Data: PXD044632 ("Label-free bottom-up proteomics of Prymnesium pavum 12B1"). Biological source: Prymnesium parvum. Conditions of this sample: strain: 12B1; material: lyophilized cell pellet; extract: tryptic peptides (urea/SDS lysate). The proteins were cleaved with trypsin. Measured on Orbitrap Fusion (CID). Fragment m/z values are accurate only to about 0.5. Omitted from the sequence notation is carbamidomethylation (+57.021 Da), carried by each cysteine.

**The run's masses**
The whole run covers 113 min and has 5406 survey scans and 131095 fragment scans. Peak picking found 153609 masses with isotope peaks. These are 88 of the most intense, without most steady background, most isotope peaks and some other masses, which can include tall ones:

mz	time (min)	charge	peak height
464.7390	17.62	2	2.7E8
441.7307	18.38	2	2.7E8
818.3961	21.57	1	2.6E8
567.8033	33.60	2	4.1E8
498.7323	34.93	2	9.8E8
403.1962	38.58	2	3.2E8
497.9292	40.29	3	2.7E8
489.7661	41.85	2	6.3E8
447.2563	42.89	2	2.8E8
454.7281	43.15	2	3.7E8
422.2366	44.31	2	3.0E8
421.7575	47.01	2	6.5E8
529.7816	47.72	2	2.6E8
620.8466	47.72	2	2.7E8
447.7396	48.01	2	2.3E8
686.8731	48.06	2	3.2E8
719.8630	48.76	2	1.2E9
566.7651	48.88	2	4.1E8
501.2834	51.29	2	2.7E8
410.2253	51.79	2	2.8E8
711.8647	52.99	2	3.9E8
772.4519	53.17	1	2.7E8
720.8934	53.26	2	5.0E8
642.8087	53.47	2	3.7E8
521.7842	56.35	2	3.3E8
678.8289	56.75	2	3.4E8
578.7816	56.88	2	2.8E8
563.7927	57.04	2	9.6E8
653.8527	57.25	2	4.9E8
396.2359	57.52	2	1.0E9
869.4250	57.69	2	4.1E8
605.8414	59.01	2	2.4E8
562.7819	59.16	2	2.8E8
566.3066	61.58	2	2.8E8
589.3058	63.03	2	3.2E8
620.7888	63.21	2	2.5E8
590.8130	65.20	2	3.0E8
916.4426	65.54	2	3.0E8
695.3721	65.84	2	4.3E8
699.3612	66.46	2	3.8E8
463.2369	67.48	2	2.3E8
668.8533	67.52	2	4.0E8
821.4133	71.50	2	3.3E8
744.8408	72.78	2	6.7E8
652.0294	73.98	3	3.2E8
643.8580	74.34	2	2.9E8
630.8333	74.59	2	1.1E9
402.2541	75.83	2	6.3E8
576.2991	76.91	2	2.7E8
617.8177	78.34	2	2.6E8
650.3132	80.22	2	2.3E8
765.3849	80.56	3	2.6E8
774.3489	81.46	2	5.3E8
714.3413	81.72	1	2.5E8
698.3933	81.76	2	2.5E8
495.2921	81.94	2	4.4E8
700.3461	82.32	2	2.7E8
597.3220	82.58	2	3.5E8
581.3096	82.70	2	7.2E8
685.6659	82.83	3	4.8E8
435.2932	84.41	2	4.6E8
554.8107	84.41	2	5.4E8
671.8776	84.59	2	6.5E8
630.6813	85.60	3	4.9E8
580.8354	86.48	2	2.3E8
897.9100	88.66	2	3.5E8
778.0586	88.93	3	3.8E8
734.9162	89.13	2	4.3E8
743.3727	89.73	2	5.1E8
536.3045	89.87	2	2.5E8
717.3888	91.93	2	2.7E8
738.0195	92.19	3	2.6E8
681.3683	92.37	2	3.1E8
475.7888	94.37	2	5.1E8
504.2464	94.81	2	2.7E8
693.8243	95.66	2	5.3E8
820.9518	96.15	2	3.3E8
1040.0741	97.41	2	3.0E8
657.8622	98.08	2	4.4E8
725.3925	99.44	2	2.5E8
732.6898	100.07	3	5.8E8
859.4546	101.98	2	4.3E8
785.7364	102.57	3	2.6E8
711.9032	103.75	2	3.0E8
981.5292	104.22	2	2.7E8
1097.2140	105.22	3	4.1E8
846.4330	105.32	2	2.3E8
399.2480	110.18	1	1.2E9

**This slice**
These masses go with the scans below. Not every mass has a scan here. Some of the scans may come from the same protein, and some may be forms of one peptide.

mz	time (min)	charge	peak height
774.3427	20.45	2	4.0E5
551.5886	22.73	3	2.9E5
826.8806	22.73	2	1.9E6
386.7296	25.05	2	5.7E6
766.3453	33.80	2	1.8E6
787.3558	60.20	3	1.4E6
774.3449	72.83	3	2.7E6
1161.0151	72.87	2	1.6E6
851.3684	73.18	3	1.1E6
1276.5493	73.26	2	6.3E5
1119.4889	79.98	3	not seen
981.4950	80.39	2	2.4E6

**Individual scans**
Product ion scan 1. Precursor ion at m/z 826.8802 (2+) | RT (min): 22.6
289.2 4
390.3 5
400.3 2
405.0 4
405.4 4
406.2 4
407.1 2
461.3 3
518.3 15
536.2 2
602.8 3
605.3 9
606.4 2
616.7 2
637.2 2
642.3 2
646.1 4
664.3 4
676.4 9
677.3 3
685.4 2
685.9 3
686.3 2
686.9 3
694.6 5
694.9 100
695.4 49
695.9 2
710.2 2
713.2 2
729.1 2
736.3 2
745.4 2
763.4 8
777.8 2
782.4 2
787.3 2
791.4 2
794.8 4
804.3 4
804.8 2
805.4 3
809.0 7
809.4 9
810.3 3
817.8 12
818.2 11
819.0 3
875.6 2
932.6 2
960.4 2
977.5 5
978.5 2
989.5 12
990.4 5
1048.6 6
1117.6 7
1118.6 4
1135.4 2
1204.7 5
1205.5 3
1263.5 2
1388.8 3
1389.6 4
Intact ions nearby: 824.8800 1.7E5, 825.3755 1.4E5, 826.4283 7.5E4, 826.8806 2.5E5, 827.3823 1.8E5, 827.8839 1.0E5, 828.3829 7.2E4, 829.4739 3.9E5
Matched peaks: 694.9 y15++ | 518.3 y5 or b5-H2O | 817.8 prec-H2O++ | 989.5 y11 | 676.4 y7 | 605.3 y6 | 1048.6 b11 | 1204.7 y13 | 977.5 b10 | 990.4 y11 iso1 | 390.3 y3 | 664.3 b6 | 289.2 y2 | 1205.5 y13 iso1 | 677.3 y7 iso1 | 602.8 y13++ | 461.3 y4 | 1388.8 y15 | 606.4 y6 iso1 | 875.6 y9 | 978.5 b10 iso1 | 745.4 y16++ | 960.4 b10-NH3
Leading candidate: YTPSSQGGAQASGATNR
Conf.: secure
Source protein: SKI-interacting protein SKIP SNW domain-containing protein (AB1Y20_017145, A0AB34IAN8)

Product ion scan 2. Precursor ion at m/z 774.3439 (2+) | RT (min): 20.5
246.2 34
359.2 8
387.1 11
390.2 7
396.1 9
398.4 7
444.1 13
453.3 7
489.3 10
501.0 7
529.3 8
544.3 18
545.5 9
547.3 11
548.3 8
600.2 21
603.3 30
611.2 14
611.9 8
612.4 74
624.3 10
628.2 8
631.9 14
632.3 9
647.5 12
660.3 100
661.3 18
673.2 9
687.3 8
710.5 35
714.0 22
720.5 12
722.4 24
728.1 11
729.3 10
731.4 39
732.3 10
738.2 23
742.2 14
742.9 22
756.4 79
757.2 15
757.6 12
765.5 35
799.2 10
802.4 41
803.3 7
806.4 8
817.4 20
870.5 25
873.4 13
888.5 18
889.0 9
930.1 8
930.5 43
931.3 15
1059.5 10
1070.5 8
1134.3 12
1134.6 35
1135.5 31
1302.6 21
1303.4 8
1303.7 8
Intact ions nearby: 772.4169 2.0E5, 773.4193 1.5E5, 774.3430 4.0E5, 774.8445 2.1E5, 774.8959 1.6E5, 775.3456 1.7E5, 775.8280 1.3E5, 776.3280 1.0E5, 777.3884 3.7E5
Matched peaks: 660.3 y8 | 930.5 y12 | 802.4 y10 | 731.4 y9 | 1134.6 y14 | 765.5 prec-H2O++ | 246.2 y2 | 1135.5 y14 iso1 | 603.3 y7 | 870.5 b11-H2O | 1302.6 b17 | 817.4 b10 | 661.3 y8 iso1 | 888.5 b11 | 631.9 y16++ | 873.4 y11 | 732.3 y9 iso1 | 489.3 y5 | 1059.5 b14 | 396.1 b5-H2O | 529.3 y6-NH3 | 803.3 y10 iso1 | 453.3 b6-H2O
Leading candidate: VGEGAGM(ox)GAAAGGGGADAR
Conf.: secure
Source protein: SKI-interacting protein SKIP SNW domain-containing protein (AB1Y20_017145, A0AB34IAN8)

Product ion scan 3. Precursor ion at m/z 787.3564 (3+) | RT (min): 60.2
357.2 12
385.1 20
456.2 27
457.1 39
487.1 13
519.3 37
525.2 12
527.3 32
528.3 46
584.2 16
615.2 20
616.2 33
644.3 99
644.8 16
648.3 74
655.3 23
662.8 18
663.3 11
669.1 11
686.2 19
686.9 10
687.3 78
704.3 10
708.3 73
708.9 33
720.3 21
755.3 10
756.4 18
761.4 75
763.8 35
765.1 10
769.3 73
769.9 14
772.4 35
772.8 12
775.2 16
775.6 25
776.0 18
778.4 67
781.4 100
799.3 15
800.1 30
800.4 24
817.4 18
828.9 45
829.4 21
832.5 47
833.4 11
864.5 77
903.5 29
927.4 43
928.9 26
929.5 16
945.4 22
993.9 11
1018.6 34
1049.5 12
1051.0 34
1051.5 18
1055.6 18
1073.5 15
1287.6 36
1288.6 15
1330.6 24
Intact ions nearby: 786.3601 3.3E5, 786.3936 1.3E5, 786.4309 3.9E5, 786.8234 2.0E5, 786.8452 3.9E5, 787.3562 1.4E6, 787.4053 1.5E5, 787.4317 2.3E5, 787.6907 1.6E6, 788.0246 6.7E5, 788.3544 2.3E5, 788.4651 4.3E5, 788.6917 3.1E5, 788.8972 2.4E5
Matched peaks: 781.4 prec-H2O+++ | 644.3 y12++ | 864.5 y16++ | 761.4 y6 | 648.3 y5 | 708.3 y13++ | 832.5 y7 | 828.9 y15++ | 519.3 y4 | 1287.6 y12 | 772.4 y14++ | 1018.6 y9 | 1051.0 y19++ | 903.5 y8 | 928.9 y17++ | 800.4 b15++ | 945.4 b8 | 720.3 b13-H2O++ | 615.2 b5-H2O | 686.2 b6-H2O | 662.8 b12-H2O++ or y18+++ | 817.4 b7 | 1288.6 y12 iso1 | 1073.5 b9 | 799.3 b7-H2O | 357.2 b3-H2O | 993.9 y18++ | 833.4 y7 iso1 | 765.1 b14++ | 704.3 b6
Leading candidate: QMDEEALQKPGDDAAIENTER
Conf.: secure
Source protein: SKI-interacting protein SKIP SNW domain-containing protein (AB1Y20_017145, A0AB34IAN8)

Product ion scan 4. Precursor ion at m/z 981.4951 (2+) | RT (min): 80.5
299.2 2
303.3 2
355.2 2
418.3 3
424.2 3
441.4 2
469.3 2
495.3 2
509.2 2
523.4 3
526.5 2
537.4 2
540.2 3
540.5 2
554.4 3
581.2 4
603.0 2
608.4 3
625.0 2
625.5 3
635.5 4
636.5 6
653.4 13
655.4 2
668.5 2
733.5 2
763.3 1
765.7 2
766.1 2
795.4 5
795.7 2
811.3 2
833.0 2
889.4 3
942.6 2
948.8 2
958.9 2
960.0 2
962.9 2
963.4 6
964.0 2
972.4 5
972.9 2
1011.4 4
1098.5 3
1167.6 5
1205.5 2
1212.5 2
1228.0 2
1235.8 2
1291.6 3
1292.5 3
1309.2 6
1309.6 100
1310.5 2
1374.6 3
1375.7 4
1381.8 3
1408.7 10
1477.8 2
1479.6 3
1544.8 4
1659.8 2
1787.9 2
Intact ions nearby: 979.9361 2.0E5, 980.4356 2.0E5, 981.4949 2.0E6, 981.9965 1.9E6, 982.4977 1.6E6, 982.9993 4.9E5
Matched peaks: 1309.6 y11 | 653.4 b7 | 1408.7 y12 | 636.5 b7-NH3 | 795.4 y6 | 1167.6 b12 | 972.4 prec-H2O++ | 1544.8 b15 | 1011.4 y8 | 581.2 y4 | 635.5 b7-H2O | 1479.6 y13 | 1098.5 y9 | 1291.6 y11-H2O | 1381.8 b14 | 625.5 a7 | 418.3 y3 | 554.4 b6 | 889.4 y16++ | 833.0 y15++ | 733.5 b8-NH3 | 1212.5 y10 | 1659.8 b16 | 355.2 b4 | 1310.5 y11 iso1 | 1787.9 b17
Leading candidate: IALGQAVPNSSETLYDQR
Conf.: secure
Source protein: SKI-interacting protein SKIP SNW domain-containing protein (AB1Y20_017145, A0AB34IAN8)

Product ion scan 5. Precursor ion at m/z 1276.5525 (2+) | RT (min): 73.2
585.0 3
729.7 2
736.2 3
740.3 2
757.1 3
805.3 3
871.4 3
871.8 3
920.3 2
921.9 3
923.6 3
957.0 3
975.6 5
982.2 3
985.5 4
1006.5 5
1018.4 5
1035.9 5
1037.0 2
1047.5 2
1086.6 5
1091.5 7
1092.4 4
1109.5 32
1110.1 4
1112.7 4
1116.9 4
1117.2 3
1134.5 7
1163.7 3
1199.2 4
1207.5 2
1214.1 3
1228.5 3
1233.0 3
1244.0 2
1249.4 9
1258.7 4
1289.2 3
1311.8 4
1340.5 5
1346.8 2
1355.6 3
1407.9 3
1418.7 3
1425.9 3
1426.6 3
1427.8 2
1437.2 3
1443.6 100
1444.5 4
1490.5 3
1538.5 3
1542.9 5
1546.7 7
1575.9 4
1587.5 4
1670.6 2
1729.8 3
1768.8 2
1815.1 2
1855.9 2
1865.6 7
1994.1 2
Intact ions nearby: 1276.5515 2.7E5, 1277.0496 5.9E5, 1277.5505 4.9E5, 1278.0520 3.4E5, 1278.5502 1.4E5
Matched peaks: 1443.6 y14 | 1109.5 b9 | 1249.4 y12 | 1134.5 y11 | 1091.5 b9-H2O | 1546.7 b13 | 1006.5 y10 | 1444.5 y14 iso1 | 1426.6 y14-NH3 | 1418.7 b12 | 1427.8 y14-NH3 iso1
Leading candidate: VGEICQYCVPPDQPGNACTMAGK
Conf.: probable
Source protein: GH16 domain-containing protein (AB1Y20_003071, A0AB34JCJ9)

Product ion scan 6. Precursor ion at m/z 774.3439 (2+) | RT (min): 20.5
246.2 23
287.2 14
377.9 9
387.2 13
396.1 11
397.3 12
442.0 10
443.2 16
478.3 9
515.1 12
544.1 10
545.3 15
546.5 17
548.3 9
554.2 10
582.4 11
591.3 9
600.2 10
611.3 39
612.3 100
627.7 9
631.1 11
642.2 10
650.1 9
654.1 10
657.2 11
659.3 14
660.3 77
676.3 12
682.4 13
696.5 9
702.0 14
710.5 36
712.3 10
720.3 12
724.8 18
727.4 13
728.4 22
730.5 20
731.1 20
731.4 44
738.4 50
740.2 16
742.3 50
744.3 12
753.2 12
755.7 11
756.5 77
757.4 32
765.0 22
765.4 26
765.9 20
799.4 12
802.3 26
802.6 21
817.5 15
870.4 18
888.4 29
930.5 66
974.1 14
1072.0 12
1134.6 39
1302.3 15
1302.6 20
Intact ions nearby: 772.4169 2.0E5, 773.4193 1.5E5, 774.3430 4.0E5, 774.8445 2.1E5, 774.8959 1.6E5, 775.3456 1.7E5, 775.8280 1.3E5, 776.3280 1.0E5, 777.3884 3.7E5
The same precursor as scan 2 and at about the same time. Shared peaks include that scan's b11, b17, y2, y8, y9, y10, y12 and y14.
Matched peaks: 660.3 y8 | 930.5 y12 | 731.4 y9 | 1134.6 y14 | 888.4 b11 | 765.4 prec-H2O++ | 802.3 y10 | 246.2 y2 | 728.4 b9-H2O | 1302.6 b17 | 870.4 b11-H2O | 724.8 y18++ | 546.5 y6 | 443.2 a6 | 817.5 b10 | 799.4 b10-H2O | 396.1 b5-H2O | 657.2 b8-H2O | 642.2 y8-H2O | 600.2 b7-H2O | 696.5 y17++
Leading candidate: VGEGAGM(ox)GAAAGGGGADAR
Conf.: secure
Source protein: SKI-interacting protein SKIP SNW domain-containing protein (AB1Y20_017145, A0AB34IAN8)

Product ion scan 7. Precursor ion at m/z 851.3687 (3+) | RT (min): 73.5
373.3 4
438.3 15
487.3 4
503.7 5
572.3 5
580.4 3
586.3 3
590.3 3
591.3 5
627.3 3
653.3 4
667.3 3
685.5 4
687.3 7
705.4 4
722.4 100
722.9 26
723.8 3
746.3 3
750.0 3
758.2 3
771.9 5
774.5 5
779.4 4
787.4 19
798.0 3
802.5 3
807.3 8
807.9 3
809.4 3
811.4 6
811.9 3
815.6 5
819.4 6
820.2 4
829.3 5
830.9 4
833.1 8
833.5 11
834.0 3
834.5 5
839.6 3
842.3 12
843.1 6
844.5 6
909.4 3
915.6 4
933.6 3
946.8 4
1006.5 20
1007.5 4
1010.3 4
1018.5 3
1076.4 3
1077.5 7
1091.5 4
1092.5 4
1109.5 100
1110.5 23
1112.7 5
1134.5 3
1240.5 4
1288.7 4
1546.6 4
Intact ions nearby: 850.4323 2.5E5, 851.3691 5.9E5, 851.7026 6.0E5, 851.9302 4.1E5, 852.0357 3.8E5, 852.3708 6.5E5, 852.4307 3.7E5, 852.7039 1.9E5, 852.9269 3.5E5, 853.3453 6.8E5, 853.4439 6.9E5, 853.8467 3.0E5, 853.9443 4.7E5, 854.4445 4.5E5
The same neutral mass as scan 5, in a different charge state and at about the same time. Shared peaks include that scan's b9, b13, y10 and y11.
Matched peaks: 722.4 y14++ | 1109.5 b9 | 1110.5 b9 iso1 | 1006.5 y10 | 842.3 b15-H2O++ or b15-NH3++ | 833.5 b7-NH3 | 1077.5 y19++ | 687.3 b6 | 771.9 y15++ | 1546.6 b13 | 1092.5 b9-NH3 | 1010.3 b8 | 1091.5 b9-H2O | 1007.5 y10 iso1 | 909.4 y9 | 933.6 y17++ | 1134.5 y11 | 667.3 y6
Leading candidate: VGEICQYCVPPDQPGNACTMAGK
Conf.: probable
Source protein: GH16 domain-containing protein (AB1Y20_003071, A0AB34JCJ9)

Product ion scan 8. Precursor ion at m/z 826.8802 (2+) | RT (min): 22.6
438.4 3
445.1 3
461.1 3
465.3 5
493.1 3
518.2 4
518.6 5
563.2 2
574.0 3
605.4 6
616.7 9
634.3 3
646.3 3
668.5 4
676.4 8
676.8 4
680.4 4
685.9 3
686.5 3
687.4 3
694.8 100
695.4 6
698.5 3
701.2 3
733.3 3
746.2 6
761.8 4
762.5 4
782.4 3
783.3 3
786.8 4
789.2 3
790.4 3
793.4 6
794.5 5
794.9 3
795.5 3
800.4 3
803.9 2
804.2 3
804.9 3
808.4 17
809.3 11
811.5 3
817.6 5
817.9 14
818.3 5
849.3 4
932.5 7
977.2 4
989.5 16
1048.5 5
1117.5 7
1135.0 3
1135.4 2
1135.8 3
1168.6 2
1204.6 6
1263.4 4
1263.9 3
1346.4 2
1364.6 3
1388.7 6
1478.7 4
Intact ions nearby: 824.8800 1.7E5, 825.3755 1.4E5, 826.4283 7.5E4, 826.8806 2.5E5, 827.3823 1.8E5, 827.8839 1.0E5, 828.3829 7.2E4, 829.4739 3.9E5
The same precursor as scan 1 and at about the same time. The peaks in common include scan 1's b11, y6, y7, y11, y13, y15 and y15++.
Matched peaks: 694.8 y15++ | 989.5 y11 | 817.9 prec-H2O++ | 676.4 y7 | 932.5 y10 | 1204.6 y13 | 605.4 y6 | 1388.7 y15 | 1048.5 b11 | 1478.7 b16 | 646.3 b6-H2O | 1364.6 b15
Leading candidate: YTPSSQGGAQASGATNR
Conf.: secure
Source protein: SKI-interacting protein SKIP SNW domain-containing protein (AB1Y20_017145, A0AB34IAN8)

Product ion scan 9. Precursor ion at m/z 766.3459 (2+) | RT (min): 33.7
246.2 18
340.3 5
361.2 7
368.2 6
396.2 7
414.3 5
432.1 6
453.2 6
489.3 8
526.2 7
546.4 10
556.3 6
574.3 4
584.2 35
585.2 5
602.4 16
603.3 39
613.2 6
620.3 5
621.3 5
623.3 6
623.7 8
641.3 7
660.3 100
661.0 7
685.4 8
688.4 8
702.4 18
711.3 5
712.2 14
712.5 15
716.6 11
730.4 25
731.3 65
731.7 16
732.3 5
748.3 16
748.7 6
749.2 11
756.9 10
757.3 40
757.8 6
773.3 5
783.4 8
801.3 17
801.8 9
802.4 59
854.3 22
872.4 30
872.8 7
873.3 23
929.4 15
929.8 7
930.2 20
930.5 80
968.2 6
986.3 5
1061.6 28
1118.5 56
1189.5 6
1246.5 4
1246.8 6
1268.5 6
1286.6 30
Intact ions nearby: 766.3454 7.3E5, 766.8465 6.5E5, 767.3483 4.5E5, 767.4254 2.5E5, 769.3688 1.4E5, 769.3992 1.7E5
Relative to scan 2, the neutral mass is about 16.00 Da lighter. The peaks in common include scan 2's y2, y5, y7, y8, y9, y10 and y12. Shifted by that mass, divided by the ion's charge: scan 2's b10 to 801.3, b11 to 872.4, b17 to 1286.6, y14 to 1118.5, y16++ to 623.7.
Matched peaks: 660.3 y8 | 930.5 y12 | 731.3 y9 | 802.4 y10 | 1118.5 y14 | 757.3 prec-H2O++ | 603.3 y7 | 584.2 b7-H2O | 872.4 b11 | 1286.6 b17 | 1061.6 y13 | 730.4 b9 | 854.3 b11-H2O | 702.4 a9 | 246.2 y2 | 801.3 b10 | 602.4 b7 | 929.4 b12 | 546.4 y6 | 489.3 y5 | 688.4 y17++ | 623.7 y16++ | 783.4 b10-H2O | 396.2 b5-H2O | 361.2 y3 | 641.3 b8-H2O | 1189.5 y15 | 453.2 b6-H2O | 1268.5 b17-H2O | 585.2 b7-H2O iso1 | 986.3 b13 | 773.3 a10 | 574.3 a7 | 1246.5 y16
Leading candidate: VGEGAGMGAAAGGGGADAR
Conf.: secure
Source protein: SKI-interacting protein SKIP SNW domain-containing protein (AB1Y20_017145, A0AB34IAN8)

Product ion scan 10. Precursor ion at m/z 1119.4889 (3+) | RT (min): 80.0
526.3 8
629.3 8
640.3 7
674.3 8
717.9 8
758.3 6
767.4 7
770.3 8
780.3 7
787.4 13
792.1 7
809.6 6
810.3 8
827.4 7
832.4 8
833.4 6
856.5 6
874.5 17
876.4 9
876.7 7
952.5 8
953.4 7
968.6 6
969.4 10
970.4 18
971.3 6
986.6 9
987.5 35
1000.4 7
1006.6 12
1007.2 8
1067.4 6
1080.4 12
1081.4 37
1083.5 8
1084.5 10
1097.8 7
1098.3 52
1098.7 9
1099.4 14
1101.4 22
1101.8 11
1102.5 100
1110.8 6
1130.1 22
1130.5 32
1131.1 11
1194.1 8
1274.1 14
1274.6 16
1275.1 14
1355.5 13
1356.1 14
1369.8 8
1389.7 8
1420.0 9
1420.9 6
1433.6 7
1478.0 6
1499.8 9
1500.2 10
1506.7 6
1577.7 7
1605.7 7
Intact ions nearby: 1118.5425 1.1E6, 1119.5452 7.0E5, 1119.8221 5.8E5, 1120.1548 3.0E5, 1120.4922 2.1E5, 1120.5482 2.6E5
Matched peaks: 1098.3 b9 | 1081.4 y20++ | 1130.5 y21++ | 970.4 b8 | 1274.1 y23++ or b23-H2O++ | 1355.5 y24++ | 1080.4 b9-H2O | 1420.0 y25++ | 1499.8 y26++ | 876.4 y16++ | 810.3 b7 | 629.3 b6-H2O | 1194.1 y22++ | 1433.6 y13 | 971.3 b8 iso1 | 1506.7 b13
Leading candidate: GSDVCQYCQPPTIVGCTPPGKDM(ox)FENPTGK
Conf.: probable
Source protein: GH16 domain-containing protein (AB1Y20_003071, A0AB34JCJ9)

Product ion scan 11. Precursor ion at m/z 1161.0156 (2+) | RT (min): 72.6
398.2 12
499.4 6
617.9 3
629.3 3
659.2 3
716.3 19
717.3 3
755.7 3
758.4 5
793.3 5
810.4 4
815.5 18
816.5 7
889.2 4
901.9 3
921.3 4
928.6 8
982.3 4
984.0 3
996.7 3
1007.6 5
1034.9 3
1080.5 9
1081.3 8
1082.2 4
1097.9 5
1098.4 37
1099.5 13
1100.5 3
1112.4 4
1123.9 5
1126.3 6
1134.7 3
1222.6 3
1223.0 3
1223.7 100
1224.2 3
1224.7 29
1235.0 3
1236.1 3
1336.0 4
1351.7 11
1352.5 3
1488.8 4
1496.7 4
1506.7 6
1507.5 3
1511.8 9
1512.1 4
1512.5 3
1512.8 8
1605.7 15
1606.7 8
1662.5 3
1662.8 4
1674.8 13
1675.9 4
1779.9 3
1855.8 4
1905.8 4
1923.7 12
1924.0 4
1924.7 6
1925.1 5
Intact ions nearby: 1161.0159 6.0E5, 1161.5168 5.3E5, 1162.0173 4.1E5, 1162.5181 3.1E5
Against scan 10, this peptide measures about 1035.43 Da lighter. The peaks in common include that scan's b7, b9 and b13. Shifted by that mass, divided by the ion's charge: that scan's y13 to 398.2 (y4 here), y25++ to 901.9 (y16++ here), y26++ to 982.3 (y17++ here).
Matched peaks: 1223.7 y12 | 1098.4 b9 | 716.3 y7 | 815.5 y8 | 1605.7 b14 | 1099.5 b9 iso1 | 1674.8 y15 | 398.2 y4 | 1923.7 b17 | 1351.7 y13 | 1080.5 b9-H2O | 1511.8 y14 | 928.6 y9 | 1606.7 b14 iso1 | 816.5 y8 iso1 | 1506.7 b13 | 499.4 y5 | 793.3 b7-NH3 | 982.3 y17++ | 1662.8 b15 | 1675.9 y15 iso1 | 1905.8 b17-H2O | 810.4 b7 | 1488.8 b13-H2O | 901.9 y16++ | 717.3 y7 iso1 | 1352.5 y13 iso1 | 659.2 y6 | 629.3 b6-H2O
Leading candidate: GSDVCQYCQPPTIVGCTPPGK
Conf.: secure
Source protein: GH16 domain-containing protein (AB1Y20_003071, A0AB34JCJ9)

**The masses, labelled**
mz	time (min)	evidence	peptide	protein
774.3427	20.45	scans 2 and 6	VGEGAGM(ox)GAAAGGGGADAR	SKI-interacting protein SKIP SNW domain-containing protein (A0AB34IAN8)
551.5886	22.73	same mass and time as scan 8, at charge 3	YTPSSQGGAQASGATNR	SKI-interacting protein SKIP SNW domain-containing protein (A0AB34IAN8)
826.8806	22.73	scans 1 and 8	YTPSSQGGAQASGATNR	SKI-interacting protein SKIP SNW domain-containing protein (A0AB34IAN8)
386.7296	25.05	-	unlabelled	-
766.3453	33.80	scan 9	VGEGAGMGAAAGGGGADAR	SKI-interacting protein SKIP SNW domain-containing protein (A0AB34IAN8)
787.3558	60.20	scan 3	QMDEEALQKPGDDAAIENTER	SKI-interacting protein SKIP SNW domain-containing protein (A0AB34IAN8)
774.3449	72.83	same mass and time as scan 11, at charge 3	GSDVCQYCQPPTIVGCTPPGK	GH16 domain-containing protein (A0AB34JCJ9)
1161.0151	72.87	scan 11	GSDVCQYCQPPTIVGCTPPGK	GH16 domain-containing protein (A0AB34JCJ9)
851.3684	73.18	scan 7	VGEICQYCVPPDQPGNACTMAGK	GH16 domain-containing protein (A0AB34JCJ9)
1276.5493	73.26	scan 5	VGEICQYCVPPDQPGNACTMAGK	GH16 domain-containing protein (A0AB34JCJ9)
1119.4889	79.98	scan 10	GSDVCQYCQPPTIVGCTPPGKDM(ox)FENPTGK	GH16 domain-containing protein (A0AB34JCJ9)
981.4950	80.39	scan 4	IALGQAVPNSSETLYDQR	SKI-interacting protein SKIP SNW domain-containing protein (A0AB34IAN8)

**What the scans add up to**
- Scans 1, 2, 3, 4, 6, 8 and 9: 4 peptides of SKI-interacting protein SKIP SNW domain-containing protein (AB1Y20_017145, A0AB34IAN8). These scans cover residues 119-139, 174-190, 366-383 and 493-511 of its 525 residues.
- Scans 5, 7, 10 and 11: 3 peptides of GH16 domain-containing protein (AB1Y20_003071, A0AB34JCJ9). These scans cover residues 117-139 and 165-194 of its 767 residues.